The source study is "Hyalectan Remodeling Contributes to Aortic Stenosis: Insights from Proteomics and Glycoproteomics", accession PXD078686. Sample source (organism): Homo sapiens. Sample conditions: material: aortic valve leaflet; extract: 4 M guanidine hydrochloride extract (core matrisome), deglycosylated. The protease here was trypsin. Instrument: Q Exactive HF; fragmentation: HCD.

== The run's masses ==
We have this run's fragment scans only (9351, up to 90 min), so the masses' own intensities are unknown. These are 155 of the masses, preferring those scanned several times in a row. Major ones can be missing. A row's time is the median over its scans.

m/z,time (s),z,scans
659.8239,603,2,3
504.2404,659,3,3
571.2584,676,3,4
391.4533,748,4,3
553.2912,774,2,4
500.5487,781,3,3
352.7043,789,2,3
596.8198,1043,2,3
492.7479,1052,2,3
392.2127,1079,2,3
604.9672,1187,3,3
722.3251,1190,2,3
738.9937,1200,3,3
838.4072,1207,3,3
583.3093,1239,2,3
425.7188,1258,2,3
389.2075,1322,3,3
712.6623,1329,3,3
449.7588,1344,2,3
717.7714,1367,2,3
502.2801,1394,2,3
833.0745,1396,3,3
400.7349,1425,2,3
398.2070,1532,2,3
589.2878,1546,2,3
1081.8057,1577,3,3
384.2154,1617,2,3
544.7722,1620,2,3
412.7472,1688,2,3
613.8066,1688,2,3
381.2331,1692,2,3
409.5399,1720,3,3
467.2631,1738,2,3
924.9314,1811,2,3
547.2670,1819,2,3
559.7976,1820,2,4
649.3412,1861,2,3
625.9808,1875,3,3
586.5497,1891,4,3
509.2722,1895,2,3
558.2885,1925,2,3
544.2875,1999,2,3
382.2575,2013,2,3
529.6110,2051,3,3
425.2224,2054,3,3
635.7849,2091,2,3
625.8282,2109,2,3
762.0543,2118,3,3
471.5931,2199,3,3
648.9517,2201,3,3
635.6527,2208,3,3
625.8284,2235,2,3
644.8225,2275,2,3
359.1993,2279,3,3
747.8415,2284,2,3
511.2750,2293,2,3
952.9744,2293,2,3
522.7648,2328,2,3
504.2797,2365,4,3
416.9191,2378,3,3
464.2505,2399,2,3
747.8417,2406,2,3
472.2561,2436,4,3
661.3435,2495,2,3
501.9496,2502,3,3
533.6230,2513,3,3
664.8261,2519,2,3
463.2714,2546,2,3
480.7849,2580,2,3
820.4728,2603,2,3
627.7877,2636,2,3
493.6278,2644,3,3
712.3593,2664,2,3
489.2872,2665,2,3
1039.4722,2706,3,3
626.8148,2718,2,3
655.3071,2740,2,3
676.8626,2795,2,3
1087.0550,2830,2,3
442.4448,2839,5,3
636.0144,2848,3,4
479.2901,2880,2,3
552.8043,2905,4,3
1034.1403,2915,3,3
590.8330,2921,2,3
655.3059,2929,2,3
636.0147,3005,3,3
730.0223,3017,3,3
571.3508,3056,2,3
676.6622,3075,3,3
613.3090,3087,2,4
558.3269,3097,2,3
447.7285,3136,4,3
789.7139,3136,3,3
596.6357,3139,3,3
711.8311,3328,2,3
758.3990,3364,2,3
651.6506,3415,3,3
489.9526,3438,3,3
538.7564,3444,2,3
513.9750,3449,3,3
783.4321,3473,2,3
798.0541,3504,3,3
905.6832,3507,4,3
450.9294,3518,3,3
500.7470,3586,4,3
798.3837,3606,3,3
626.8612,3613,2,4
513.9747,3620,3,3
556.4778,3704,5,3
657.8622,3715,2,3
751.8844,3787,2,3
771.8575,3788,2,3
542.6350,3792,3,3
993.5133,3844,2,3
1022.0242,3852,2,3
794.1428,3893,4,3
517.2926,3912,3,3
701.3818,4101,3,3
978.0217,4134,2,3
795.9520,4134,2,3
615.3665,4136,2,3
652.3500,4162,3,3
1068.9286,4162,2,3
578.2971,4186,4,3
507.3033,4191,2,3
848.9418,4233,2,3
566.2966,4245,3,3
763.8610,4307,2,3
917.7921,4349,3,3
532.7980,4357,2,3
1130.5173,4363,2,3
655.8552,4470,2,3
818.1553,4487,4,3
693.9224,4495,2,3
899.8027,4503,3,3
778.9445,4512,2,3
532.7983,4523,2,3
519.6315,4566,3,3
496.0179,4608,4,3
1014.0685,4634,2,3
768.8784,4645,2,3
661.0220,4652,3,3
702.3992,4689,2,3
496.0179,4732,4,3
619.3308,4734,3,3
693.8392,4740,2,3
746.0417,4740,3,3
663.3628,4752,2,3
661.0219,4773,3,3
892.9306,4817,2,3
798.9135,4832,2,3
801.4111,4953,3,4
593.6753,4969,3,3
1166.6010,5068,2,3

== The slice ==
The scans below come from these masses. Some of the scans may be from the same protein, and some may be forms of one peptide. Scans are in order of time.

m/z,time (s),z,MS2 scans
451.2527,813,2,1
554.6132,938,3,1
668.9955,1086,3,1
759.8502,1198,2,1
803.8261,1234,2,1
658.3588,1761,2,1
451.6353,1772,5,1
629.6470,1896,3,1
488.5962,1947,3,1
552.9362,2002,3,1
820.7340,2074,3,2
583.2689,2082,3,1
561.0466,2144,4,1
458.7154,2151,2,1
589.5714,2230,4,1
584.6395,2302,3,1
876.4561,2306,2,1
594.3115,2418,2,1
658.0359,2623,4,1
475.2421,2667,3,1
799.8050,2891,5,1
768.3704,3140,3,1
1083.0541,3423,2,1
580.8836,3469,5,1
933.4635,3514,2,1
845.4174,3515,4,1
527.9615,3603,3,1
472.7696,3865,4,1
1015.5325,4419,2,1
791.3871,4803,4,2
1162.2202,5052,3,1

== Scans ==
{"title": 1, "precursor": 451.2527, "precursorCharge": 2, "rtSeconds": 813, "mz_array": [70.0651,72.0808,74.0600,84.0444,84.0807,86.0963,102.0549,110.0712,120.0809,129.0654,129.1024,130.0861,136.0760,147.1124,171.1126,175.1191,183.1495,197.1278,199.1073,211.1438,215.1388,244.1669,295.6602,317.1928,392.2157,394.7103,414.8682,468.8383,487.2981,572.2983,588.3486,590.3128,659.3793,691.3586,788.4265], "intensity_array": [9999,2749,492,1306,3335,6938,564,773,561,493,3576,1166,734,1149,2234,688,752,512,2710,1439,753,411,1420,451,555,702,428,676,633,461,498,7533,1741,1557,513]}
What it could be: {"LPTPTGSTK": 0.99}
From: Versican core protein (VCAN, P13611)
Peak assignments:
| m/z | ion |
|---|---|
| 70.0651 | imm(P) |
| 590.3128 | y6 |
| 86.0963 | imm(L/I) |
| 129.1024 | y1-H2O |
| 84.0807 | imm(K-NH3) |
| 199.1073 | PT internal |
| 171.1126 | PT-CO internal |
| 691.3586 | y7 |
| 211.1438 | b2 |
| 295.6602 | y6(2+) |
| 130.0861 | y1-NH3 |
| 147.1124 | y1 |
| 183.1495 | a2 |
| 394.7103 | y8(2+) |
| 392.2157 | y4 |
| 74.0600 | imm(T) |
| 572.2983 | y6-H2O |

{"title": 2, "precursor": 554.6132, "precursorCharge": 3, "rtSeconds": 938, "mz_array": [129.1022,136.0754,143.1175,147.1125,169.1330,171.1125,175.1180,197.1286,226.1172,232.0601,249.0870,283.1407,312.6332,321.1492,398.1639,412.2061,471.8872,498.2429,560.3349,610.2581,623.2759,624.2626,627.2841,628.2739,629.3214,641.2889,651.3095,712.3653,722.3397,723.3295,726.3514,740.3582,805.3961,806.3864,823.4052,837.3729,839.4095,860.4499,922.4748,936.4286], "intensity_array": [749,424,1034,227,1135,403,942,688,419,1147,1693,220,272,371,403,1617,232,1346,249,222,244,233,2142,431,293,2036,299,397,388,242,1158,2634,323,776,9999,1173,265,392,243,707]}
What it could be: {"DKDGPQVVPVEGHER": 0.98}
From: Tenascin-X (TNXB, P22105)
Peak assignments:
| m/z | ion |
|---|---|
| 823.4052 | y7 |
| 740.3582 | b7 |
| 627.2841 | y5 |
| 641.2889 | b6 |
| 412.2061 | y7(2+) |
| 498.2429 | y4 |
| 726.3514 | y6 |
| 169.1330 | VP-CO internal |
| 175.1180 | y1 |
| 806.3864 | y7-NH3 |
| 197.1286 | VP internal |
| 226.1172 | b2-H2O |
| 398.1639 | b4-H2O |
| 712.3653 | a7 |
| 722.3397 | b7-H2O |
| 321.1492 | b6(2+) |
| 805.3961 | y7-H2O |
| 312.6332 | b6-NH3(2+) |
| 623.2759 | b6-H2O |
| 922.4748 | y8 |
| 723.3295 | b7-NH3 |
| 624.2626 | b6-NH3 |
| 610.2581 | y5-NH3 |
| 283.1407 | GPQ internal |

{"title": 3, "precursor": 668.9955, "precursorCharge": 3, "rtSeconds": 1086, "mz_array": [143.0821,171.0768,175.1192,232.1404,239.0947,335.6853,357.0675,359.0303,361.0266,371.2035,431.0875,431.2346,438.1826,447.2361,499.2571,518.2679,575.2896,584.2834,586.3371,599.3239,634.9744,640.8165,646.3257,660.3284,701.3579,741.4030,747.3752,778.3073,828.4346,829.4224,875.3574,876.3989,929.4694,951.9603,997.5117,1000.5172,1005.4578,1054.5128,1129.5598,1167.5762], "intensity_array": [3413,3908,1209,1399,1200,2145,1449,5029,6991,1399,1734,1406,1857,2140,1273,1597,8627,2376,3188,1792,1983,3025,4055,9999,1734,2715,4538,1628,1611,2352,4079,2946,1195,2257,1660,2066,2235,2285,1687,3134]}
What it could be: {"RAGNSLAASTAEETAGSAQGR": 0.99}
From: Laminin subunit beta-2 (LAMB2, P55268)
Peak assignments:
| m/z | ion |
|---|---|
| 575.2896 | y6 |
| 747.3752 | y8 |
| 646.3257 | y7 |
| 741.4030 | b8 |
| 1005.4578 | y10 |
| 335.6853 | b7(2+) |
| 1000.5172 | b11 |
| 599.3239 | b6 |
| 1129.5598 | b12 |
| 828.4346 | b9 |
| 518.2679 | y5 |
| 431.2346 | y4 |
| 232.1404 | y2 |
| 371.2035 | b8(2+) |
| 175.1192 | y1 |

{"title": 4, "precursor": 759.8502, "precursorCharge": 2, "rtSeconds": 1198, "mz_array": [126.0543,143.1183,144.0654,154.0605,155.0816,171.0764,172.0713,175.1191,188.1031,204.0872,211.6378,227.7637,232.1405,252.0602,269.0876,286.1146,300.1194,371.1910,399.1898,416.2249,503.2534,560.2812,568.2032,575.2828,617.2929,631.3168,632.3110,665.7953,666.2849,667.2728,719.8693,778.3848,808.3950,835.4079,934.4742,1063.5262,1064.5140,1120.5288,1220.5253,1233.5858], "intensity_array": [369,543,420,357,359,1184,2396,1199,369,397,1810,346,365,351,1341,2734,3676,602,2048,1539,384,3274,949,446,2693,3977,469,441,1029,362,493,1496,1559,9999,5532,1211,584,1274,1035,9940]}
What it could be: none found

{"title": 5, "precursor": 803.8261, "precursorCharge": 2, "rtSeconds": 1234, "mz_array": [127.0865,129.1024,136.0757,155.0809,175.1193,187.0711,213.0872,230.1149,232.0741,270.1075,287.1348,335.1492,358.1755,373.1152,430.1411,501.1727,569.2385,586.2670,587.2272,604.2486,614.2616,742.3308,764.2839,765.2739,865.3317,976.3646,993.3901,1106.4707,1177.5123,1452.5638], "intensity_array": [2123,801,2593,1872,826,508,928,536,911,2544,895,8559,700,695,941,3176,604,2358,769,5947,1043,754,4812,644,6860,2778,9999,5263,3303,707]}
What it could be: {"GPDC(cam)AIQTC(cam)PGDC(cam)R": 0.99}
From: Tenascin-X (TNXB, P22105)
Peak assignments:
| m/z | ion |
|---|---|
| 993.3901 | y8 |
| 335.1492 | y2 |
| 865.3317 | y7 |
| 604.2486 | y5 |
| 1106.4707 | y9 |
| 764.2839 | y6 |
| 1177.5123 | y10 |
| 501.1727 | b5 |
| 976.3646 | y8-NH3 |
| 270.1075 | b3 |
| 586.2670 | a6 |
| 127.0865 | a2 |
| 155.0809 | b2 |
| 614.2616 | b6 |
| 430.1411 | b4 |
| 213.0872 | PD internal |
| 232.0741 | C(cam)A internal |
| 175.1193 | y1 |
| 587.2272 | y5-NH3 |
| 742.3308 | b7 |
| 1452.5638 | y12 |
| 373.1152 | PDC(cam) internal |
| 230.1149 | QT internal |

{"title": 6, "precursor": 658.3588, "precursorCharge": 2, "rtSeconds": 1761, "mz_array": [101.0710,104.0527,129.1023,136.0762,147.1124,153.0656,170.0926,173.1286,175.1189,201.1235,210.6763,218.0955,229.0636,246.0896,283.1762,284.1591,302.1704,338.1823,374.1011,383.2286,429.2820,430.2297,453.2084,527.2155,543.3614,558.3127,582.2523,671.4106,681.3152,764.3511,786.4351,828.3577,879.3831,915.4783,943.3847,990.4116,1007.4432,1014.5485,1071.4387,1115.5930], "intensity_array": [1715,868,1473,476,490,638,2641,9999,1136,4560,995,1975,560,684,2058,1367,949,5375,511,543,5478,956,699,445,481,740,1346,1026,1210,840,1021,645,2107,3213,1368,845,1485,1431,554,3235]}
What it could be: {"TVTVEDLEPGKK": 0.99}
From: Tenascin-X (TNXB, P22105)
Peak assignments:
| m/z | ion |
|---|---|
| 173.1286 | a2 |
| 429.2820 | y4 |
| 201.1235 | b2 |
| 1115.5930 | y10 |
| 915.4783 | y8 |
| 283.1762 | PGK internal |
| 129.1023 | y1-H2O |
| 1014.5485 | y9 |
| 284.1591 | b3-H2O |
| 671.4106 | y6 |
| 786.4351 | y7 |
| 302.1704 | b3 |
| 383.2286 | b4-H2O |
| 147.1124 | y1 |

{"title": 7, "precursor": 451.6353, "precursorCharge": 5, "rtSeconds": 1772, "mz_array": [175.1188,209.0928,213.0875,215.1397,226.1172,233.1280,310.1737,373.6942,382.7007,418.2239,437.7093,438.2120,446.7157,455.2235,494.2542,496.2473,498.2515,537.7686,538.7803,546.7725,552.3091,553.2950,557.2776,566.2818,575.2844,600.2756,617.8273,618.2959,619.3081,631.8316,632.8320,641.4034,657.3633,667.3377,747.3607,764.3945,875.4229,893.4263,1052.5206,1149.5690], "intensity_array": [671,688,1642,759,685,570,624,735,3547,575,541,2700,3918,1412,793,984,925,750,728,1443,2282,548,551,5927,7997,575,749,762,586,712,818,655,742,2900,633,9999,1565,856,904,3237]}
What it could be: {"VPGHEDRVTISGLEPDNKYK": 0.90}
From: Tenascin-X (TNXB, P22105)
Peak assignments:
| m/z | ion |
|---|---|
| 764.3945 | y6 |
| 382.7007 | y6(2+) |
| 667.3377 | y5 |
| 438.2120 | y7-H2O(2+) |
| 552.3091 | y4 |
| 875.4229 | y7-H2O |
| 455.2235 | PDNK internal |
| 496.2473 | b9(2+) |
| 893.4263 | y7 |
| 373.6942 | y6-H2O(2+) |
| 747.3607 | y6-NH3 |
| 310.1737 | y2 |

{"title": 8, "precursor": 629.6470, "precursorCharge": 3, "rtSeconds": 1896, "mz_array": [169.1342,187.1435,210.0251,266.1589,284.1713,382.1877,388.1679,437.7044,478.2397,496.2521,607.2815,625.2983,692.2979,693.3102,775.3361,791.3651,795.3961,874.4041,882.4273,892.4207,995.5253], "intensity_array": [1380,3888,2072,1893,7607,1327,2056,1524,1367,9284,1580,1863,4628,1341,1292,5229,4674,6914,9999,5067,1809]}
What it could be: {"VPGHEDGVTISGLEPDHK": 0.90}
From: Tenascin-X (TNXB, P22105)
Peak assignments:
| m/z | ion |
|---|---|
| 882.4273 | y8 |
| 496.2521 | y4 |
| 284.1713 | y2 |
| 874.4041 | b9-H2O |
| 791.3651 | b8 |
| 892.4207 | b9 |
| 795.3961 | y7 |
| 692.2979 | b7 |
| 266.1589 | y2-H2O |
| 625.2983 | y5 |
| 995.5253 | y9 |
| 607.2815 | y5-H2O |
| 437.7044 | b9-H2O(2+) |
| 169.1342 | a2 |
| 478.2397 | y4-H2O |

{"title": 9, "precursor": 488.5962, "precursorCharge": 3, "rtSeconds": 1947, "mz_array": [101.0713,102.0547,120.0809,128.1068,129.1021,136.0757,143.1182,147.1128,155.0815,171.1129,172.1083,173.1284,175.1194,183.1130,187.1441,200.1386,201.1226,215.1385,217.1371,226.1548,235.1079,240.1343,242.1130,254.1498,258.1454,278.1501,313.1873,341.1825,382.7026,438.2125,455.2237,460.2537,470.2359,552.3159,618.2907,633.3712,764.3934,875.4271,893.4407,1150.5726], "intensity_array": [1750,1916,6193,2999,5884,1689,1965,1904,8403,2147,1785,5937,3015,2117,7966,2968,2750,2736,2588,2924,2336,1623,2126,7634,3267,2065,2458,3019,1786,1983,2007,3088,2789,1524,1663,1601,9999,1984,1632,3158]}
Compared with scan 7, this peptide measures about 790.37 Da lighter. Recurring here: that scan's y4, y6, y6(2+) and y7.
What it could be: {"VTISGLEPDNKYK": 0.99}
From: Tenascin-X (TNXB, P22105)
Peak assignments:
| m/z | ion |
|---|---|
| 764.3934 | y6 |
| 173.1284 | a2 |
| 129.1021 | y1-H2O |
| 258.1454 | ISG internal |
| 1150.5726 | y10 |
| 201.1226 | b2 |
| 183.1130 | b2-H2O |
| 455.2237 | PDNK internal |
| 875.4271 | y7-H2O |
| 438.2125 | y7-H2O(2+) |
| 102.0547 | imm(E) |
| 147.1128 | y1 |
| 382.7026 | y6(2+) |
| 136.0757 | imm(Y) |
| 618.2907 | PDNKY internal |
| 893.4407 | y7 |
| 240.1343 | ISG-H2O internal |
| 552.3159 | y4 |

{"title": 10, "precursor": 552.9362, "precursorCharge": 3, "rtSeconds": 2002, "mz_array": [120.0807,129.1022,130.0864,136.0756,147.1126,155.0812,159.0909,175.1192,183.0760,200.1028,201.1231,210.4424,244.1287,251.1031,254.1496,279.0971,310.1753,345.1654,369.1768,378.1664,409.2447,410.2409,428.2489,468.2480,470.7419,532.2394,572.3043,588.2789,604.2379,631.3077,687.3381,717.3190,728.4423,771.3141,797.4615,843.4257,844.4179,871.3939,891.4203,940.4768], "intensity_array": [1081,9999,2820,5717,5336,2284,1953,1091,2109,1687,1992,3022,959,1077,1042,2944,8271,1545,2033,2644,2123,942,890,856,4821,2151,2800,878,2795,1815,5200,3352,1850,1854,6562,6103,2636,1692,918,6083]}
What it could be: {"LDKAC(cam)EPGVDYVYK": 0.99}
From: Complement C3 (C3, P01024)
Peak assignments:
| m/z | ion |
|---|---|
| 129.1022 | y1-H2O |
| 310.1753 | y2 |
| 843.4257 | y7 |
| 940.4768 | y8 |
| 136.0756 | imm(Y) |
| 147.1126 | y1 |
| 687.3381 | y5 |
| 470.7419 | y8(2+) |
| 717.3190 | b6 |
| 279.0971 | DY internal |
| 130.0864 | y1-NH3 |
| 572.3043 | y4 |
| 378.1664 | VDY internal |
| 155.0812 | PG internal |
| 532.2394 | PGVDY internal |
| 409.2447 | y3 |
| 369.1768 | PGVD internal |
| 201.1231 | a2 |
| 631.3077 | PGVDYV internal |
| 871.3939 | b8 |
| 251.1031 | DY-CO internal |
| 254.1496 | PGV internal |
| 244.1287 | DK internal |
| 410.2409 | b4-H2O |
| 428.2489 | b4 |
| 588.2789 | b5 |

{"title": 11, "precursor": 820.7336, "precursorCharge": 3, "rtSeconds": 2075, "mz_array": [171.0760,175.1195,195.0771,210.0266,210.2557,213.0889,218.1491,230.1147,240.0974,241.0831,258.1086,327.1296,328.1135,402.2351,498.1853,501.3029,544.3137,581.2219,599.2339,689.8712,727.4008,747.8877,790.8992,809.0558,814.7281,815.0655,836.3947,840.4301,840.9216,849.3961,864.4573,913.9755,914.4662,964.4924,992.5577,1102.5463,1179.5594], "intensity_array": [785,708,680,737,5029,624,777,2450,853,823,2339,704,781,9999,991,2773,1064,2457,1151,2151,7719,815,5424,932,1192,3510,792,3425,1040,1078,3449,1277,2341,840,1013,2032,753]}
What it could be: {"QESSTTFVSDGSLEKHPEVPSAK": 0.99}
From: Versican core protein (VCAN, P13611)
Peak assignments:
| m/z | ion |
|---|---|
| 402.2351 | y4 |
| 727.4008 | y7 |
| 790.8992 | y15(2+) |
| 815.0655 | p-NH3(3+) |
| 864.4573 | y8 |
| 840.4301 | y16(2+) |
| 501.3029 | y5 |
| 230.1147 | a2 |
| 258.1086 | b2 |
| 689.8712 | y13(2+) |
| 913.9755 | y17(2+) |
| 814.7281 | p-H2O(3+) |
| 992.5577 | y9 |
| 240.0974 | b2-H2O |
| 964.4924 | y18(2+) |
| 241.0831 | b2-NH3 |
| 328.1135 | b3-NH3 |
| 218.1491 | y2 |
| 327.1296 | b3-H2O |

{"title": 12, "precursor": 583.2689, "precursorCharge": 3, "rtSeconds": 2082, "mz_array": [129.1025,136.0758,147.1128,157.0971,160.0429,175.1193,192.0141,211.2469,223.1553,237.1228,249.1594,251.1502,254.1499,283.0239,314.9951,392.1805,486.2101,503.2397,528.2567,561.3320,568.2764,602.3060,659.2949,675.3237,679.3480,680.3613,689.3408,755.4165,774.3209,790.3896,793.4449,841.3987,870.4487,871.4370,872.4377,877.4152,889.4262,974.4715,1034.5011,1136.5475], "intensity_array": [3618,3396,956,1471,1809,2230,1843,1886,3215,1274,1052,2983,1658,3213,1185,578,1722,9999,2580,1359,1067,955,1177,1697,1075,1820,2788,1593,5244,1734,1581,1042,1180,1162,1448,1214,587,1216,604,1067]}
What it could be: {"HIYNMDPSTSVPC(cam)AR": 0.99}
From: Laminin subunit alpha-4 (LAMA4, Q16363)
Peak assignments:
| m/z | ion |
|---|---|
| 503.2397 | y4 |
| 774.3209 | b6 |
| 136.0758 | imm(Y) |
| 223.1553 | a2 |
| 251.1502 | b2 |
| 689.3408 | y6 |
| 528.2567 | b4 |
| 175.1193 | y1 |
| 790.3896 | y7 |
| 486.2101 | y4-NH3 |
| 974.4715 | y9 |
| 877.4152 | y8 |
| 659.2949 | b5 |
| 602.3060 | y5 |

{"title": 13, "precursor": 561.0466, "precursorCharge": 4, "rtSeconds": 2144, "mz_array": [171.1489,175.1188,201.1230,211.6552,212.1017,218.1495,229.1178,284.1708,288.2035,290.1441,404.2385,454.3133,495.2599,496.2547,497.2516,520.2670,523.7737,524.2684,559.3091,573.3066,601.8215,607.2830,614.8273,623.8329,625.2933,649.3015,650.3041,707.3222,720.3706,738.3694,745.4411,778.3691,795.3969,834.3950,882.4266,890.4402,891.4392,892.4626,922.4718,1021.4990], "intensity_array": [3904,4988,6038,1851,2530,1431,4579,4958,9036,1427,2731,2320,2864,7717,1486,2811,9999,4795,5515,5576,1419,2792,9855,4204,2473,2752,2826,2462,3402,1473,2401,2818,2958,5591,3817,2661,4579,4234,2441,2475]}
Relative to scan 8, the neutral mass is about 354.24 Da heavier. Shared peaks include scan 8's y2, y4, y5, y7 and y8.
What it could be: {"VVRVPGHEDGVTISGLEPDHK": 0.99}
From: Tenascin-X (TNXB, P22105)
Peak assignments:
| m/z | ion |
|---|---|
| 523.7737 | b10(2+) |
| 614.8273 | b12-H2O(2+) |
| 496.2547 | y4 |
| 201.1230 | VT internal |
| 573.3066 | b11(2+) |
| 284.1708 | y2 |
| 623.8329 | b12(2+) |
| 171.1489 | a2 |
| 882.4266 | y8 |
| 720.3706 | y6-H2O |
| 795.3969 | y7 |
| 495.2599 | b9(2+) |
| 778.3691 | y7-NH3 |
| 607.2830 | y5-H2O |
| 625.2933 | y5 |
| 745.4411 | b7 |
| 454.3133 | b4 |
| 738.3694 | y6 |

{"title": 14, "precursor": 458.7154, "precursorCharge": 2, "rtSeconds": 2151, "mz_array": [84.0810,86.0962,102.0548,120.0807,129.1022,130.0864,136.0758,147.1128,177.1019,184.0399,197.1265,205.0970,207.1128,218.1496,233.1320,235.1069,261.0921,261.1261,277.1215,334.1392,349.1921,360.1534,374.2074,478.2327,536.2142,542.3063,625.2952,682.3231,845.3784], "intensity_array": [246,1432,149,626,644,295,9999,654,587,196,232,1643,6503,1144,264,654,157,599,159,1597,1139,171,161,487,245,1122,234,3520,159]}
What it could be: {"AYGFEMAK": 0.99}
From: Versican core protein (VCAN, P13611)
Peak assignments:
| m/z | ion |
|---|---|
| 136.0758 | imm(Y) |
| 207.1128 | a2 |
| 682.3231 | y6 |
| 205.0970 | GF internal |
| 334.1392 | GFE internal |
| 218.1496 | y2 |
| 349.1921 | y3 |
| 147.1128 | y1 |
| 235.1069 | b2 |
| 129.1022 | y1-H2O |
| 120.0807 | imm(F) |
| 177.1019 | GF-CO internal |
| 478.2327 | y4 |
| 130.0864 | y1-NH3 |
| 84.0810 | imm(K-NH3) |
| 625.2952 | y5 |
| 845.3784 | y7 |
| 261.0921 | EM internal |
| 102.0548 | imm(E) |

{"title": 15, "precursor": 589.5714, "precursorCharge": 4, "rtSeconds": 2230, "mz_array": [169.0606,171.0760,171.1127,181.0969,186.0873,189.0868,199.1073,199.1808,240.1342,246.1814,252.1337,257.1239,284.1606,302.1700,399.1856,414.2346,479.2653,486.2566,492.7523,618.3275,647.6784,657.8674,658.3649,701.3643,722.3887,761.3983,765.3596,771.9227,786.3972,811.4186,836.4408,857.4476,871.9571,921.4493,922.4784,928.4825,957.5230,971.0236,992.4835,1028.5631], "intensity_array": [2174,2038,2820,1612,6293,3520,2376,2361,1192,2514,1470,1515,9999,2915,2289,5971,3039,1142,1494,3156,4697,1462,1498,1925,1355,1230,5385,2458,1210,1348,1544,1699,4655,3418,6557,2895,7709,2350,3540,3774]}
What it could be: {"STILPTAEVEGTKAPVEKEEVK": 0.99}
From: Versican core protein (VCAN, P13611)
Peak assignments:
| m/z | ion |
|---|---|
| 284.1606 | b3-H2O |
| 957.5230 | y8 |
| 922.4784 | y17(2+) |
| 647.6784 | y18(3+) |
| 871.9571 | y16(2+) |
| 1028.5631 | y9 |
| 189.0868 | b2 |
| 479.2653 | y8(2+) |
| 302.1700 | b3 |
| 171.1127 | PT-CO internal |
| 246.1814 | y2 |
| 771.9227 | y14(2+) |
| 199.1073 | PT internal |
| 971.0236 | y18(2+) |
| 399.1856 | PTAE internal |
| 171.0760 | b2-H2O |
| 181.0969 | PT-H2O internal |
| 836.4408 | y15(2+) |
| 658.3649 | y12(2+) M+1 |
| 657.8674 | y12(2+) |
| 722.3887 | y13(2+) |
| 761.3983 | y6 |
| 486.2566 | y4-H2O |

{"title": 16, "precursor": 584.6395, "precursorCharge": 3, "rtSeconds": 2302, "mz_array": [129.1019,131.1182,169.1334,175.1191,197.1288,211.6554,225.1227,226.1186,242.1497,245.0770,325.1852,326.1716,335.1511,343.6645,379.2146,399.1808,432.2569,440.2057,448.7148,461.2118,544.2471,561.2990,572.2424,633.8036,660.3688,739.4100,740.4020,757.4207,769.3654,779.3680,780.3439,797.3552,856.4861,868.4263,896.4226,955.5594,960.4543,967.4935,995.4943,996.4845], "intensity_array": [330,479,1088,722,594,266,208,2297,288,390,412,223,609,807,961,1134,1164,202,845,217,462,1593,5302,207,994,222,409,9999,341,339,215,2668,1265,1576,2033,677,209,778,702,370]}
What it could be: {"DRDGQPQVVPVEGSLR": 0.99}
From: Tenascin-X (TNXB, P22105)
Peak assignments:
| m/z | ion |
|---|---|
| 757.4207 | y7 |
| 572.2424 | b5 |
| 797.3552 | b7 |
| 226.1186 | QP internal |
| 896.4226 | b8 |
| 561.2990 | y5 |
| 868.4263 | a8 |
| 856.4861 | y8 |
| 432.2569 | y4 |
| 399.1808 | b7(2+) |
| 169.1334 | VP-CO internal |
| 660.3688 | y6 |
| 379.2146 | y7(2+) |
| 448.7148 | b8(2+) |
| 967.4935 | a9 |
| 175.1191 | y1 |
| 995.4943 | b9 |
| 955.5594 | y9 |
| 335.1511 | b6(2+) |
| 197.1288 | VP internal |
| 544.2471 | a5 |
| 325.1852 | PQV internal |
| 326.1716 | PVE internal |
| 739.4100 | y7-H2O |
| 440.2057 | b8-NH3(2+) |

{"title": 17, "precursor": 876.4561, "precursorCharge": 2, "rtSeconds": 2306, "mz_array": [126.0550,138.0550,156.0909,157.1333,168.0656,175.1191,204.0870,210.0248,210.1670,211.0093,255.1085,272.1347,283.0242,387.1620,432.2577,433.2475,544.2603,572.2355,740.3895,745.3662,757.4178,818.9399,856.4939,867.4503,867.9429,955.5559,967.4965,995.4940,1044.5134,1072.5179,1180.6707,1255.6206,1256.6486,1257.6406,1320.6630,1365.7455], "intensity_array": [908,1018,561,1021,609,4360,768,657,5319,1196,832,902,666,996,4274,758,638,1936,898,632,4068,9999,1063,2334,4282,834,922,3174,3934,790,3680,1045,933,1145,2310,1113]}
Same neutral mass as scan 16, at another charge and at about the same time. Shared peaks include scan 16's b5, b9, y1, y4, y7, y8 and y9.
What it could be: {"DRDGQPQVVPVEGSLR": 0.99}
From: Tenascin-X (TNXB, P22105)
Peak assignments:
| m/z | ion |
|---|---|
| 818.9399 | y15(2+) |
| 175.1191 | y1 |
| 867.9429 | p-NH3(2+) |
| 432.2577 | y4 |
| 757.4178 | y7 |
| 1180.6707 | y11 |
| 995.4940 | b9 |
| 867.4503 | p-H2O(2+) |
| 1320.6630 | b12 |
| 572.2355 | b5 |
| 1365.7455 | y13 |
| 856.4939 | y8 |
| 387.1620 | b3 |
| 967.4965 | a9 |
| 272.1347 | b2 |
| 740.3895 | y7-NH3 |
| 955.5559 | y9 |
| 255.1085 | b2-NH3 |

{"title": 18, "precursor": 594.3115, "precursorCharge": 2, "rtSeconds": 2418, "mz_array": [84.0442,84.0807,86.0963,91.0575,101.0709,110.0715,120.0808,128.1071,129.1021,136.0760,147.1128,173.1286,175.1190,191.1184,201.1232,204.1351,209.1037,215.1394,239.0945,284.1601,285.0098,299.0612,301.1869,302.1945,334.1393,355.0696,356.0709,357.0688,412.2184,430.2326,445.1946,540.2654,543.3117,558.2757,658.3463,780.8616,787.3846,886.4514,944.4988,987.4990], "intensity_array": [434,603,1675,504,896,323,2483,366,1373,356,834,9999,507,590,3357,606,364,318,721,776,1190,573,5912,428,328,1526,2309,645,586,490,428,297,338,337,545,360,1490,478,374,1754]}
Compared with scan 6, the neutral mass is about 128.09 Da lighter. The peaks in common include that scan's b2 and y1. Shifted by that mass: that scan's y4 to 301.1869 (y3 here), y6 to 543.3117 (y5 here), y7 to 658.3463 (y6 here), y8 to 787.3846 (y7 here), y9 to 886.4514 (y8 here).
What it could be: {"TVTVEDLEPGK": 0.99}
From: Tenascin-X (TNXB, P22105)
Peak assignments:
| m/z | ion |
|---|---|
| 173.1286 | a2 |
| 301.1869 | y3 |
| 201.1232 | b2 |
| 987.4990 | y9 |
| 86.0963 | imm(L/I) |
| 787.3846 | y7 |
| 129.1021 | y1-H2O |
| 147.1128 | y1 |
| 284.1601 | b3-H2O |
| 204.1351 | y2 |
| 84.0807 | imm(K-NH3) |
| 412.2184 | y4-H2O |
| 658.3463 | y6 |
| 430.2326 | y4 |
| 886.4514 | y8 |
| 84.0442 | imm(E-H2O) |
| 445.1946 | TVED internal |
| 543.3117 | y5 |

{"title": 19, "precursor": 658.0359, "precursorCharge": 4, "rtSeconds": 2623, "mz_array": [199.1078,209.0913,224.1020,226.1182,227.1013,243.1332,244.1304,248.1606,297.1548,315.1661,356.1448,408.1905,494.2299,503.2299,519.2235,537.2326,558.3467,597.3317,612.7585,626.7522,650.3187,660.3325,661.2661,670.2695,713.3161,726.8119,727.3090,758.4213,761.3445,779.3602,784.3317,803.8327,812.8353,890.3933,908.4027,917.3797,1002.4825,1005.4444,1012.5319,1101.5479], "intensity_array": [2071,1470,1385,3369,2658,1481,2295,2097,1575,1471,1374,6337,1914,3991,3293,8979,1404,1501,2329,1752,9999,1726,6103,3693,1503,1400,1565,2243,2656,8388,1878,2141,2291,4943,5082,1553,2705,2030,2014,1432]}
What it could be: {"DKATFGC(cam)HDGYSLDGPEEIEC(cam)TK": 0.99}
From: Beta-2-glycoprotein 1 (APOH, P02749)
Peak assignments:
| m/z | ion |
|---|---|
| 650.3187 | y5 |
| 537.2326 | y4 |
| 779.3602 | y6 |
| 408.1905 | y3 |
| 661.2661 | b12-H2O(2+) |
| 908.4027 | y7 |
| 890.3933 | y7-H2O |
| 503.2299 | y8(2+) |
| 670.2695 | b12(2+) |
| 226.1182 | b2-H2O |
| 519.2235 | y4-H2O |
| 227.1013 | b2-NH3 |
| 761.3445 | y6-H2O |
| 244.1304 | b2 |
| 812.8353 | b15(2+) |
| 803.8327 | b15-H2O(2+) |
| 248.1606 | y2 |
| 1005.4444 | y8 |
| 494.2299 | y8-H2O(2+) |
| 784.3317 | b14(2+) |
| 626.7522 | b11(2+) |
| 297.1548 | b3-H2O |
| 727.3090 | b13(2+) M+1 |
| 917.3797 | b8 |
| 243.1332 | EI internal |
| 315.1661 | b3 |
| 726.8119 | b13(2+) |
| 356.1448 | PEE internal |

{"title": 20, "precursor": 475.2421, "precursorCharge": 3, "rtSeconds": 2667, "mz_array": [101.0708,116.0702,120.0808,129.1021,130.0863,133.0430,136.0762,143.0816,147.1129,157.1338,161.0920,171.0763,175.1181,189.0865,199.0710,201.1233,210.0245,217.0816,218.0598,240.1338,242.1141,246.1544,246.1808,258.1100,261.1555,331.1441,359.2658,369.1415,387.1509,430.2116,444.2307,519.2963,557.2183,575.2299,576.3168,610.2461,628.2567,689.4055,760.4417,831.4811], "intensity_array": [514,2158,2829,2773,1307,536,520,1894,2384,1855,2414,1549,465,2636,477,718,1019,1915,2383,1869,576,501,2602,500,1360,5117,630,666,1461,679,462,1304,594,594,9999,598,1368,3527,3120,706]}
What it could be: {"STSESTAALGC(cam)LVK": 0.99}
From: Immunoglobulin heavy constant gamma 2 (IGHG2, P01859) (or a close relative)
Peak assignments:
| m/z | ion |
|---|---|
| 576.3168 | y5 |
| 331.1441 | LGC(cam) internal |
| 689.4055 | y6 |
| 760.4417 | y7 |
| 129.1021 | y1-H2O |
| 189.0865 | b2 |
| 246.1808 | y2 |
| 161.0920 | a2 |
| 147.1129 | y1 |
| 218.0598 | GC(cam) internal |
| 217.0816 | SE internal |
| 143.0816 | AA internal |
| 171.0763 | b2-H2O |
| 387.1509 | b4-H2O |
| 130.0863 | y1-NH3 |
| 519.2963 | y4 |
| 831.4811 | y8 |
| 430.2116 | GC(cam)LV internal |
| 359.2658 | y3 |
| 575.2299 | b6-H2O |
| 133.0430 | imm(C(cam)) |
| 258.1100 | b3-H2O |
| 199.0710 | SE-H2O internal |
| 444.2307 | LGC(cam)L internal |

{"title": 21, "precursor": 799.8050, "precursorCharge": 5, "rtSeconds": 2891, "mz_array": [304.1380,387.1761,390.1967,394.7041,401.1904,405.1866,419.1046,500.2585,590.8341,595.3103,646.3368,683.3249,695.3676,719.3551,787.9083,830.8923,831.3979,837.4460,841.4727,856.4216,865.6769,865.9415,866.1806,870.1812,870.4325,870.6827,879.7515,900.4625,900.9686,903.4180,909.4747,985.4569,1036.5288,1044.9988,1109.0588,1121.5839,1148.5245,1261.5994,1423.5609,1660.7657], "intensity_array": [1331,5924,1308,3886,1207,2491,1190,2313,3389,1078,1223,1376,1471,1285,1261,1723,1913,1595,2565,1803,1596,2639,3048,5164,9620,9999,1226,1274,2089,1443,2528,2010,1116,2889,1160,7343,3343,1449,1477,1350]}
What it could be: {"SNVTLPAPRPPPQPGGHTVGAGVGSPSSQLYEHTVEGGEK picked at isotope +3": 0.50, "SN(deam)VTLPAPRPPPQPGGHTVGAGVGSPSSQLYEHTVEGGEK picked at isotope +2": 0.10, "none of these": 0.40}
From: Tenascin-X (TNXB, P22105), if the peptide is right
Peak assignments, assuming the first:
| m/z | ion |
|---|---|
| 1148.5245 | y10 |
| 1044.9988 | y21(2+) |
| 985.4569 | y9 |
| 831.3979 | y15(2+) M+1 |
| 856.4216 | y8 |
| 830.8923 | y15(2+) |
| 1261.5994 | y11 |
| 1660.7657 | y15 |
| 390.1967 | y4 |
| 719.3551 | y7 |
| 879.7515 | y27(3+) |
| 1036.5288 | b22-NH3(2+) |
| 595.3103 | b6-NH3 |

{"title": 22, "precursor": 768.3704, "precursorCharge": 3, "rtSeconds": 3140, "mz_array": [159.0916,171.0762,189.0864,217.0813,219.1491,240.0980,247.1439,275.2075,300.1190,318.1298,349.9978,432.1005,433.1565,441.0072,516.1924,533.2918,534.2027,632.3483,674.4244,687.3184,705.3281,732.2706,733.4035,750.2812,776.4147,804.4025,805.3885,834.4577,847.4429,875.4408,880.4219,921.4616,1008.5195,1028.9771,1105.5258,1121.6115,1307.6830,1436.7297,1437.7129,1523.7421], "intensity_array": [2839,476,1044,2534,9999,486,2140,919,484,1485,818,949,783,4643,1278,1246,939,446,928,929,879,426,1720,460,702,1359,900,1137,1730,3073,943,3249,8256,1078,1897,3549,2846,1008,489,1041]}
What it could be: {"FVSETDTSEWISSTTVEEKK": 0.99}
From: Versican core protein (VCAN, P13611)
Peak assignments:
| m/z | ion |
|---|---|
| 219.1491 | a2 |
| 1008.5195 | y9 |
| 1121.6115 | y10 |
| 1307.6830 | y11 |
| 159.0916 | imm(W) |
| 217.0813 | SE internal |
| 247.1439 | b2 |
| 733.4035 | y6 |
| 318.1298 | SET internal |
| 804.4025 | y14-NH3(2+) |
| 533.2918 | y4 |
| 834.4577 | y7 |
| 1028.9771 | y18(2+) |
| 189.0864 | TS internal |
| 1523.7421 | y13 |
| 1436.7297 | y12 |
| 275.2075 | y2 |
| 433.1565 | SETD internal |
| 300.1190 | SET-H2O internal |
| 171.0762 | TS-H2O internal |

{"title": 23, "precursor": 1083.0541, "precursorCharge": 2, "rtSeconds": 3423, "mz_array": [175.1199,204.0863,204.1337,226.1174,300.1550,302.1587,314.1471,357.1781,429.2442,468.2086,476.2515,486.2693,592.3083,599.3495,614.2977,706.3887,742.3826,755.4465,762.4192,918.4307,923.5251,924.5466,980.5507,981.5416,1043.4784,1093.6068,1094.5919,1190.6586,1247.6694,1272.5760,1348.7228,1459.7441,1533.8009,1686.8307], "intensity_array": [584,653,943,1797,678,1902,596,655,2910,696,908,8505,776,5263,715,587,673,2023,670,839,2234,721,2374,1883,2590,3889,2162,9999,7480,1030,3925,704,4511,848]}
What it could be: {"WKEGNFNVYLSDLIPVDR": 0.60, "none of these": 0.40}
From: Polypeptide N-acetylgalactosaminyltransferase 5 (GALNT5, Q7Z7M9), if the peptide is right
Peak assignments:
| m/z | ion |
|---|---|
| 1190.6586 | y10 |
| 486.2693 | y4 |
| 599.3495 | y5 |
| 1533.8009 | y13-NH3 |
| 175.1199 | y1 |

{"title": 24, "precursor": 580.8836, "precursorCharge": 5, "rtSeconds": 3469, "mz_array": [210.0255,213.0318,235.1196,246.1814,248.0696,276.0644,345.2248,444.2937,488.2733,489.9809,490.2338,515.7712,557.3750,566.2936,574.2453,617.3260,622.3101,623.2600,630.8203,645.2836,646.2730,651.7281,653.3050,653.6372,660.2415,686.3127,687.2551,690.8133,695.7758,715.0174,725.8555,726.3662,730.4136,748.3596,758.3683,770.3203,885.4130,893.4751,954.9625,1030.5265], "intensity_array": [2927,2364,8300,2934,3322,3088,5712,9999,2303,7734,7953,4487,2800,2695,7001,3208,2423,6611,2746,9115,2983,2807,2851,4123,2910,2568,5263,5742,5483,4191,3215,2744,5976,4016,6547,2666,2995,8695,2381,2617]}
What it could be: {"LATDKNDPHLC(cam)DFIETHYLNEQVK": 0.90}
From: Ferritin heavy chain (FTH1, P02794)
Peak assignments:
| m/z | ion |
|---|---|
| 893.4751 | y7 |
| 623.2600 | PHLC(cam)D internal |
| 758.3683 | b7 |
| 730.4136 | y6 |
| 690.8133 | b12(2+) |
| 515.7712 | y8(2+) |
| 715.0174 | y17(3+) |
| 725.8555 | p(4+) |
| 617.3260 | y5 |
| 885.4130 | b15(2+) |
| 246.1814 | y2 |
| 630.8203 | y10(2+) |
| 566.2936 | y9(2+) |
| 1030.5265 | y8 |
| 954.9625 | y15(2+) |

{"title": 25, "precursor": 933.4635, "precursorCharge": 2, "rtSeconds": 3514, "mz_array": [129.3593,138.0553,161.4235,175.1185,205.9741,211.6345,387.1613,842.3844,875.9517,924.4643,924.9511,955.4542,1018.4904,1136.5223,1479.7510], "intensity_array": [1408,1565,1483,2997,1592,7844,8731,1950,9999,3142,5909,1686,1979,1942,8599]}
What it could be: {"DRDPNSLLISC(cam)AVSYR": 0.90}
From: Tenascin-X (TNXB, P22105)
Peak assignments:
| m/z | ion |
|---|---|
| 875.9517 | y15(2+) |
| 387.1613 | b3 |
| 1479.7510 | y13 |
| 924.9511 | p-NH3(2+) |
| 924.4643 | p-H2O(2+) |
| 175.1185 | y1 |
| 842.3844 | y7 |
| 955.4542 | y8 |

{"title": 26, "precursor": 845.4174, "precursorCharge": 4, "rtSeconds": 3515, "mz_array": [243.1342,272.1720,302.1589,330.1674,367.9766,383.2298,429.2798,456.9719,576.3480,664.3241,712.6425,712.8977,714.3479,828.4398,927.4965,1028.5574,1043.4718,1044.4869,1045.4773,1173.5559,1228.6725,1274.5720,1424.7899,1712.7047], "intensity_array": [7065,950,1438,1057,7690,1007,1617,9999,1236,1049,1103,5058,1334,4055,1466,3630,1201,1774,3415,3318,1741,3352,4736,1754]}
What it could be: {"LESEETMVLEAHDAQGDVPVTVTVHDFPGKK": 0.90}
From: Complement C3 (C3, P01024)
Peak assignments:
| m/z | ion |
|---|---|
| 243.1342 | b2 |
| 712.8977 | y13(2+) |
| 1424.7899 | y13 |
| 828.4398 | y7 |
| 1028.5574 | y9 |
| 1228.6725 | y11 |
| 429.2798 | y4 |
| 927.4965 | y8 |
| 576.3480 | y5 |
| 330.1674 | b3 |

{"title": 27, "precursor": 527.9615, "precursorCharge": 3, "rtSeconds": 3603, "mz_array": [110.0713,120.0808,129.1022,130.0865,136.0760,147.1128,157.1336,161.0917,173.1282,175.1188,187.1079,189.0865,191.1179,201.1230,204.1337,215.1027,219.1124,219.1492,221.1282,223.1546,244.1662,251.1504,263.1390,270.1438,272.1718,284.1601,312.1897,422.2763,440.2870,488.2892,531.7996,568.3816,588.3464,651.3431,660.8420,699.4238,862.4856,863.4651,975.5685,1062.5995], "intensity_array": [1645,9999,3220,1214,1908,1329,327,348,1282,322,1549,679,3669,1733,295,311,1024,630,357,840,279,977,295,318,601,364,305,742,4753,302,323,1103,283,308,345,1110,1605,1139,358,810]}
What it could be: {"AFTSLSLYMKPPVK": 0.99}
From: Laminin subunit alpha-4 (LAMA4, Q16363)
Peak assignments:
| m/z | ion |
|---|---|
| 120.0808 | imm(F) |
| 440.2870 | y4 |
| 191.1179 | a2 |
| 129.1022 | y1-H2O |
| 136.0760 | imm(Y) |
| 201.1230 | SL internal |
| 862.4856 | y7 |
| 147.1128 | y1 |
| 173.1282 | SL-CO internal |
| 130.0865 | y1-NH3 |
| 699.4238 | y6 |
| 568.3816 | y5 |
| 219.1124 | b2 |
| 1062.5995 | y9 |
| 422.2763 | y4-H2O |
| 189.0865 | TS internal |
| 975.5685 | y8 |
| 161.0917 | TS-CO internal |
| 531.7996 | y9(2+) |
| 488.2892 | y8(2+) |
| 588.3464 | y10(2+) |

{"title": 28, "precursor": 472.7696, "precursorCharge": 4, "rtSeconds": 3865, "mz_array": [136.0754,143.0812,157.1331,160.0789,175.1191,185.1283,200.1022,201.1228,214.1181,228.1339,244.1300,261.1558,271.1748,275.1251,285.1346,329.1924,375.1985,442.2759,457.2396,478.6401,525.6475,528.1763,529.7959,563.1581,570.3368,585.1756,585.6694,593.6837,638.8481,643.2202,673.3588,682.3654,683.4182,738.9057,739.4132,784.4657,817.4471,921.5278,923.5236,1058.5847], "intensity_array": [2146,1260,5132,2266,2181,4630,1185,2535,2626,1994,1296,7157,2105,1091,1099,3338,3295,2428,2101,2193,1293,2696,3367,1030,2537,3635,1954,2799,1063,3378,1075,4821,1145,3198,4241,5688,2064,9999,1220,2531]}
What it could be: {"LAAGVLSAFHHTLQLGPR": 0.99}
From: Interleukin-17D (IL17D, Q8TAD2)
Peak assignments:
| m/z | ion |
|---|---|
| 921.5278 | y8 |
| 784.4657 | y7 |
| 157.1331 | a2 |
| 682.3654 | y12(2+) |
| 185.1283 | b2 |
| 739.4132 | y13(2+) M+1 |
| 529.7959 | y9(2+) |
| 329.1924 | y3 |
| 738.9057 | y13(2+) |
| 570.3368 | y5 |
| 201.1228 | LS internal |
| 1058.5847 | y9 |
| 442.2759 | y4 |
| 175.1191 | y1 |
| 228.1339 | AGV internal |
| 143.0812 | AA internal |
| 200.1022 | AAG internal |
| 285.1346 | FH internal |
| 275.1251 | HH internal |
| 673.3588 | y12-H2O(2+) |
| 638.8481 | y11(2+) |

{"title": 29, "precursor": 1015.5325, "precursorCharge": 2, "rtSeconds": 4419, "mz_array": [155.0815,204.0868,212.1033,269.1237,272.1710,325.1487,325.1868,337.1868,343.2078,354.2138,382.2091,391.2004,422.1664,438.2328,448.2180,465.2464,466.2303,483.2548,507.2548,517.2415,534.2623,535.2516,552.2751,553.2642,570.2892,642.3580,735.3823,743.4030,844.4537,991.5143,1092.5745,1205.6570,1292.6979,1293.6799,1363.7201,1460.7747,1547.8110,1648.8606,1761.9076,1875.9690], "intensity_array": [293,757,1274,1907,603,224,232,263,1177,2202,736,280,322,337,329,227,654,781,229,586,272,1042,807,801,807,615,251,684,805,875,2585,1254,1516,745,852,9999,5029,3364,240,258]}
What it could be: {"GPNLTSPASITFTTGLEAPR": 0.99}
From: Tenascin-X (TNXB, P22105)
Peak assignments:
| m/z | ion |
|---|---|
| 1460.7747 | y14 |
| 1547.8110 | y15 |
| 1648.8606 | y16 |
| 1092.5745 | y10 |
| 354.2138 | a4 |
| 269.1237 | b3 |
| 1292.6979 | y12 |
| 212.1033 | PN internal |
| 1205.6570 | y11 |
| 343.2078 | y3 |
| 991.5143 | y9 |
| 1363.7201 | y13 |
| 552.2751 | b6-H2O |
| 570.2892 | b6 |
| 844.4537 | y8 |
| 553.2642 | b6-NH3 |
| 483.2548 | b5 |
| 382.2091 | b4 |
| 743.4030 | y7 |
| 466.2303 | b5-NH3 |
| 642.3580 | y6 |
| 272.1710 | y2 |
| 155.0815 | b2 |
| 1875.9690 | y18 |
| 1761.9076 | y17 |
| 325.1868 | PNL internal |
| 465.2464 | b5-H2O |

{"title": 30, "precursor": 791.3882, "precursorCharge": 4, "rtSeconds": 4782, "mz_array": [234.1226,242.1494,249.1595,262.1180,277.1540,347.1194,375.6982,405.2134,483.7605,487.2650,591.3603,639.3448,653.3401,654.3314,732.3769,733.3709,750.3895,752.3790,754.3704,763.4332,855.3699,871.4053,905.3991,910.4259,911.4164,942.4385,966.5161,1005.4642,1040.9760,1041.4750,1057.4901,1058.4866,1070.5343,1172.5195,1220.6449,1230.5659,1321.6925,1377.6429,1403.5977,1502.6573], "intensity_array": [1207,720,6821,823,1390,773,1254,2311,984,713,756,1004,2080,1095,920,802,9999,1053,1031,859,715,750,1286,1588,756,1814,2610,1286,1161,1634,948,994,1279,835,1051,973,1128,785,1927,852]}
What it could be: no reliable match

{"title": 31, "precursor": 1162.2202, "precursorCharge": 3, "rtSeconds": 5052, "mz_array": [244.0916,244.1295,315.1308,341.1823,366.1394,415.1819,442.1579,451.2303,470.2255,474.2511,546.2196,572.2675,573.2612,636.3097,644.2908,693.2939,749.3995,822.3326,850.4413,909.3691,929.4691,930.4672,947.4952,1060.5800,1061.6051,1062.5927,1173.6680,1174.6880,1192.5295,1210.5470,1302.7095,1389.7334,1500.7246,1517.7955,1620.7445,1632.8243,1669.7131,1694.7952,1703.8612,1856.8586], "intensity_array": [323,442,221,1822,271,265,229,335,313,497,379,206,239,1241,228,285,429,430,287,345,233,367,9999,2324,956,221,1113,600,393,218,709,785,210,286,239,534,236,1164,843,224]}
What it could be: {"ALDDMFESSTLSDGQAIADQSEIIPTLGQFER": 0.99}
From: Versican core protein (VCAN, P13611)
Peak assignments:
| m/z | ion |
|---|---|
| 947.4952 | y8 |
| 1060.5800 | y9 |
| 636.3097 | y5 |
| 1173.6680 | y10 |
| 1703.8612 | y15 |
| 1389.7334 | y12 |
| 1302.7095 | y11 |
| 1632.8243 | y14 |
| 474.2511 | y8(2+) |
| 822.3326 | b7 |
| 749.3995 | y6 |
| 1192.5295 | b11-H2O |
| 546.2196 | b5 |
| 930.4672 | y8-NH3 |
| 909.3691 | b8 |
| 451.2303 | y3 |
| 244.0916 | DQ internal |
| 850.4413 | y7 |
| 1517.7955 | y13 |
| 693.2939 | b6 |
| 415.1819 | b4 |
| 315.1308 | ADQ internal |

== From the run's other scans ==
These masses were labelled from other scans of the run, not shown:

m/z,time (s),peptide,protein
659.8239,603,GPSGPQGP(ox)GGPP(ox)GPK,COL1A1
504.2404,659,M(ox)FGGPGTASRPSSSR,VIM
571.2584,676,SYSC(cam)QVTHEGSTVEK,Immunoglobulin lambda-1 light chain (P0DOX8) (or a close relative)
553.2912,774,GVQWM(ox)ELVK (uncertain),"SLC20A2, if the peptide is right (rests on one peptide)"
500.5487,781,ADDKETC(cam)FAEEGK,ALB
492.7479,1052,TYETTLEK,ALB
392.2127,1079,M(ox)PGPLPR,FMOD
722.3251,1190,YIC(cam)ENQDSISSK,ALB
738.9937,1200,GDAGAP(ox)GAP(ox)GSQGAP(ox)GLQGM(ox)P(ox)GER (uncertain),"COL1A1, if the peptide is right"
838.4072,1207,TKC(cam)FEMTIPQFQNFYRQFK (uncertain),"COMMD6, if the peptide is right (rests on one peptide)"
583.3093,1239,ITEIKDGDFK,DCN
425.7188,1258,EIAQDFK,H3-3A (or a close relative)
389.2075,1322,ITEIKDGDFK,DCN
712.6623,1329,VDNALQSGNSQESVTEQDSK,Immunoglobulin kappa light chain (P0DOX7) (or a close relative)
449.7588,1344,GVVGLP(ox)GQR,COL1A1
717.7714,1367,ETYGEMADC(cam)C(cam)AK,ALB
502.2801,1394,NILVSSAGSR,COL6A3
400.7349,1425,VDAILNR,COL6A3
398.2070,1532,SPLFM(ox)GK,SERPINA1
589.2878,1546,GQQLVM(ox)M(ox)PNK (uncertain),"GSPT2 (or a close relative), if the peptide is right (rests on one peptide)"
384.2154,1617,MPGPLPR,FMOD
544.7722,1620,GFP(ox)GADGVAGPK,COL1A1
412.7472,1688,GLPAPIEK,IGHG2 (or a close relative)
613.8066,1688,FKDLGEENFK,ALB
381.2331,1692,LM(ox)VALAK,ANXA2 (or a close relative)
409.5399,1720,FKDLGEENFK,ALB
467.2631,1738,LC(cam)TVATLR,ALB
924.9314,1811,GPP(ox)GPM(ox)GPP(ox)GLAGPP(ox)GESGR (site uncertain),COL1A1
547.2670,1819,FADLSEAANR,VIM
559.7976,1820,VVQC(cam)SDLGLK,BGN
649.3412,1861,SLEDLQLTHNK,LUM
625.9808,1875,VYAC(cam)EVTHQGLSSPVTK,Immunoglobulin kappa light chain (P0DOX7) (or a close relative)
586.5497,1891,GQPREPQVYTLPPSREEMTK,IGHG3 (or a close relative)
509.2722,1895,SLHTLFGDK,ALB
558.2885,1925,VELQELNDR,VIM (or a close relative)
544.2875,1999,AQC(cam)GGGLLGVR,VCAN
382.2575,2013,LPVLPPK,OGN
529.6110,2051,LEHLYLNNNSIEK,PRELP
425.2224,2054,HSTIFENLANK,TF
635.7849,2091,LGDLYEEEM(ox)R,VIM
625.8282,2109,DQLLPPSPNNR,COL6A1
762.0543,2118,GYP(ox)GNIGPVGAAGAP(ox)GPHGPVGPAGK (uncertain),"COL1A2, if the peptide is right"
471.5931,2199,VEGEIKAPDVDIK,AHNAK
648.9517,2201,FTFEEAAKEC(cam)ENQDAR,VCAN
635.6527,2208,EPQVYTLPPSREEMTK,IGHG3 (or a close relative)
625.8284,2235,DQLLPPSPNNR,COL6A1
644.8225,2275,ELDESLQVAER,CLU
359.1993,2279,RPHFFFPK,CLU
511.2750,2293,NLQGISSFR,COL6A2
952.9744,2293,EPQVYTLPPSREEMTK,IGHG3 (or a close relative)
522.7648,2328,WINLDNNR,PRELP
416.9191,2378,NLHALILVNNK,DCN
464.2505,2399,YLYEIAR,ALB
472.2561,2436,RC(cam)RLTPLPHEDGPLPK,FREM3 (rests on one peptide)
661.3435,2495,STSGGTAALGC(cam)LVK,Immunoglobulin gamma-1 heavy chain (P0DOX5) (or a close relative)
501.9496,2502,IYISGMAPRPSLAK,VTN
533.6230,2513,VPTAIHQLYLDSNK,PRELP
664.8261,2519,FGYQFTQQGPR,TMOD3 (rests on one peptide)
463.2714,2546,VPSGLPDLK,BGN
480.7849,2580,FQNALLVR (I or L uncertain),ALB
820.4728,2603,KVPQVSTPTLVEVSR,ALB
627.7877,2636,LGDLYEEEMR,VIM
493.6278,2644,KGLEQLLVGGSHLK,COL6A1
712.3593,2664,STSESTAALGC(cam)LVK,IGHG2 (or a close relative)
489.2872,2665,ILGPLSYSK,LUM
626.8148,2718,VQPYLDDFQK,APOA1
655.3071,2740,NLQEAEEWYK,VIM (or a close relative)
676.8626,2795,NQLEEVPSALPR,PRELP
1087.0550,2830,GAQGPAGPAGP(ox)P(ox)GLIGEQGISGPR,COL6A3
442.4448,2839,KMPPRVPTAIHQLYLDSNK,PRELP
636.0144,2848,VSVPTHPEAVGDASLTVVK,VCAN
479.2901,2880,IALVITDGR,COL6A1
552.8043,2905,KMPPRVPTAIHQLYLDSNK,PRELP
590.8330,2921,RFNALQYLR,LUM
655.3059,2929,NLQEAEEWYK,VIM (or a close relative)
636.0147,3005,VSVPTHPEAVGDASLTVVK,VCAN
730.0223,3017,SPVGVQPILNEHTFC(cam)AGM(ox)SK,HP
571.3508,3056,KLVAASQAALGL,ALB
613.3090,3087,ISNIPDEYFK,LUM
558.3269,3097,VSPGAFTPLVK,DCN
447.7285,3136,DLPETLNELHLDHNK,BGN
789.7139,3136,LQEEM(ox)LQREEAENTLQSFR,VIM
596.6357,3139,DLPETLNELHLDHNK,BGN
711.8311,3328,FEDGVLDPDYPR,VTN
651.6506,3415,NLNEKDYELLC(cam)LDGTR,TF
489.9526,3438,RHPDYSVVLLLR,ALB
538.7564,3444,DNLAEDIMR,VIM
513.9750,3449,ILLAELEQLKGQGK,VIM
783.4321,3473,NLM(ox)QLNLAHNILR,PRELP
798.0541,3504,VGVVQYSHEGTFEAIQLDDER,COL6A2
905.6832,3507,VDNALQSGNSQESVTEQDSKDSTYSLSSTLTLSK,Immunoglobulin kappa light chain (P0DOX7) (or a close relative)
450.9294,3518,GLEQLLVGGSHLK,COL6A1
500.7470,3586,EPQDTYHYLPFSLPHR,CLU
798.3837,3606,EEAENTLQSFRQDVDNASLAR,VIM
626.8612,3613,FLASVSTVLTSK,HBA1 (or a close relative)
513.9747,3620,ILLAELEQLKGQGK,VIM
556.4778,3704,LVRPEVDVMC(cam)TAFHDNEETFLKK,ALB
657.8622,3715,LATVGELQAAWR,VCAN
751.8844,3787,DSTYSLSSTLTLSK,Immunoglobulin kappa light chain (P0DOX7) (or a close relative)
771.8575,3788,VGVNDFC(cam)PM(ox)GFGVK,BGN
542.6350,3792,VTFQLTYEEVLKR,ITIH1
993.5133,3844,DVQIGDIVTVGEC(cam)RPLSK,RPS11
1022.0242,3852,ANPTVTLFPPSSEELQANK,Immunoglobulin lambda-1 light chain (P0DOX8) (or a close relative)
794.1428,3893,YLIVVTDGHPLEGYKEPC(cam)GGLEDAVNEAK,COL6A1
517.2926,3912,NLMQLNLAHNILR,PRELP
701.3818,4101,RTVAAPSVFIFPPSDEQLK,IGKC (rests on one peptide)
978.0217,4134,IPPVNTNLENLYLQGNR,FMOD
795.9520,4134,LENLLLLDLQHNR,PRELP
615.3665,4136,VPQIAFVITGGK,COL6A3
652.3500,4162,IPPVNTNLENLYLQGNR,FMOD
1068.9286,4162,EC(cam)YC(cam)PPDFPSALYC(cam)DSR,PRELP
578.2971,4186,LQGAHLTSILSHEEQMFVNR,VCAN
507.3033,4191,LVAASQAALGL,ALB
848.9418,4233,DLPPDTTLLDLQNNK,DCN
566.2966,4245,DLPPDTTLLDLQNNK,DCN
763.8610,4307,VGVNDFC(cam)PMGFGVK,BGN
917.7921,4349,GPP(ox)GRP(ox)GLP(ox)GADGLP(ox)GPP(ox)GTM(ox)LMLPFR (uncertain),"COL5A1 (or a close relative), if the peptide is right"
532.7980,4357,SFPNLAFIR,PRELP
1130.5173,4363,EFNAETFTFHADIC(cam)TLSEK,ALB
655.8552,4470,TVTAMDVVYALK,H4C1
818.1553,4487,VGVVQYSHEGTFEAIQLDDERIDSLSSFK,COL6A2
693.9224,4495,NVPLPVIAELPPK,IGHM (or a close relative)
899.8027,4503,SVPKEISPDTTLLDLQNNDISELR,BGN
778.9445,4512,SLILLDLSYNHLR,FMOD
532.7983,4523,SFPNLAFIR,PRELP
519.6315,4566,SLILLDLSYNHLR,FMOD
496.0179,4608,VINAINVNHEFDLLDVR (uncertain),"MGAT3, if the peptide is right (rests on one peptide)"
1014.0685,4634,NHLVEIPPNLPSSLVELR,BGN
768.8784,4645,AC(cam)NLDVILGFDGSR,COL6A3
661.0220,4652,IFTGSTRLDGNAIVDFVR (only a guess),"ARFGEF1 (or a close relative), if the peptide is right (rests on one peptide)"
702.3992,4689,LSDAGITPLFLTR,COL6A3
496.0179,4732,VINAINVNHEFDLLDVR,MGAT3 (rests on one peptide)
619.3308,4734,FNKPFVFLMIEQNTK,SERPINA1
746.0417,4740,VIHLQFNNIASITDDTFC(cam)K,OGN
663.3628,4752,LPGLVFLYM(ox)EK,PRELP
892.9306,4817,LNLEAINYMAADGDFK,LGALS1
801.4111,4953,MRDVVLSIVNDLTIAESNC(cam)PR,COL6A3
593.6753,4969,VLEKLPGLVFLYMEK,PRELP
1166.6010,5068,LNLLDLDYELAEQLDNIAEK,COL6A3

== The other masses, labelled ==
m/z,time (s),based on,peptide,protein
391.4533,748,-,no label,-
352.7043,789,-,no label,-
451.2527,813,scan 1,LPTPTGSTK,VCAN
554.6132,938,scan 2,DKDGPQVVPVEGHER,TNXB
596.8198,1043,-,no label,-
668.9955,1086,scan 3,RAGNSLAASTAEETAGSAQGR,LAMB2
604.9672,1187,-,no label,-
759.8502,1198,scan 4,no label,-
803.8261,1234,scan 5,GPDC(cam)AIQTC(cam)PGDC(cam)R,TNXB
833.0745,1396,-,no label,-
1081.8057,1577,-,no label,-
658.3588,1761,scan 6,TVTVEDLEPGKK,TNXB
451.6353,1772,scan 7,VPGHEDRVTISGLEPDNKYK,TNXB
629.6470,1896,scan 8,VPGHEDGVTISGLEPDHK,TNXB
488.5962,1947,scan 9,VTISGLEPDNKYK,TNXB
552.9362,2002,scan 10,LDKAC(cam)EPGVDYVYK,C3
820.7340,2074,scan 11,QESSTTFVSDGSLEKHPEVPSAK,VCAN
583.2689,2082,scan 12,HIYNMDPSTSVPC(cam)AR,LAMA4
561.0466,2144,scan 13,VVRVPGHEDGVTISGLEPDHK,TNXB
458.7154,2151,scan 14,AYGFEMAK,VCAN
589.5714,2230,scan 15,STILPTAEVEGTKAPVEKEEVK,VCAN
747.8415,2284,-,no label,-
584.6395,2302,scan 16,DRDGQPQVVPVEGSLR,TNXB
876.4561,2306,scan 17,DRDGQPQVVPVEGSLR,TNXB
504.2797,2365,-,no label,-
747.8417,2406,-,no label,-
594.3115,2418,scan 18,TVTVEDLEPGK,TNXB
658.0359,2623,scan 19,DKATFGC(cam)HDGYSLDGPEEIEC(cam)TK,APOH
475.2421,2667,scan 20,STSESTAALGC(cam)LVK,IGHG2 (or a close relative)
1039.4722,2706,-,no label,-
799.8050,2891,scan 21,SNVTLPAPRPPPQPGGHTVGAGVGSPSSQLYEHTVEGGEK picked at isotope +3 (only a guess),"TNXB, if the peptide is right"
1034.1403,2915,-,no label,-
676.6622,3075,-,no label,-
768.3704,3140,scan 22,FVSETDTSEWISSTTVEEKK,VCAN
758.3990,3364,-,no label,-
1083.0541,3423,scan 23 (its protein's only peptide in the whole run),WKEGNFNVYLSDLIPVDR (uncertain),"GALNT5, if the peptide is right (rests on one peptide)"
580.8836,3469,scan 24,LATDKNDPHLC(cam)DFIETHYLNEQVK,FTH1
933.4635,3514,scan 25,DRDPNSLLISC(cam)AVSYR,TNXB
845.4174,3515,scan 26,LESEETMVLEAHDAQGDVPVTVTVHDFPGKK,C3
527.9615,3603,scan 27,AFTSLSLYMKPPVK,LAMA4
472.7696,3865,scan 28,LAAGVLSAFHHTLQLGPR,IL17D
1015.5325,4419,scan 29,GPNLTSPASITFTTGLEAPR,TNXB
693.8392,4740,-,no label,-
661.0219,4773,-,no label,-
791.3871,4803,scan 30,no label,-
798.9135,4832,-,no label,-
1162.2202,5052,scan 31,ALDDMFESSTLSDGQAIADQSEIIPTLGQFER,VCAN

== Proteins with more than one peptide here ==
- Scans 1, 11, 14, 15, 22 and 31: 6 peptides of Versican core protein (VCAN, P13611). These scans cover residues 423-431, 1705-1724, 2058-2079, 2405-2412, 2453-2475 and 2715-2746 of its 3396 residues.
- Scans 2, 5, 6, 7, 8, 9, 13, 16, 17, 18, 25 and 29: 11 peptides of Tenascin-X (TNXB, P22105). These scans cover residues 711-724, 1710-1724, 1812-1827, 2240-2257, 2349-2368, 2887-2907, 3501-3512, 3918-3937 and 4172-4187 of its 4244 residues. Scan 21 may belong here too.
- Scans 10 and 26: 2 peptides of Complement C3 (C3, P01024). These scans cover residues 36-66 and 1533-1546 of its 1663 residues.
- Scans 12 and 27: 2 peptides of Laminin subunit alpha-4 (LAMA4, Q16363). These scans cover residues 857-870 and 1023-1037 of its 1823 residues.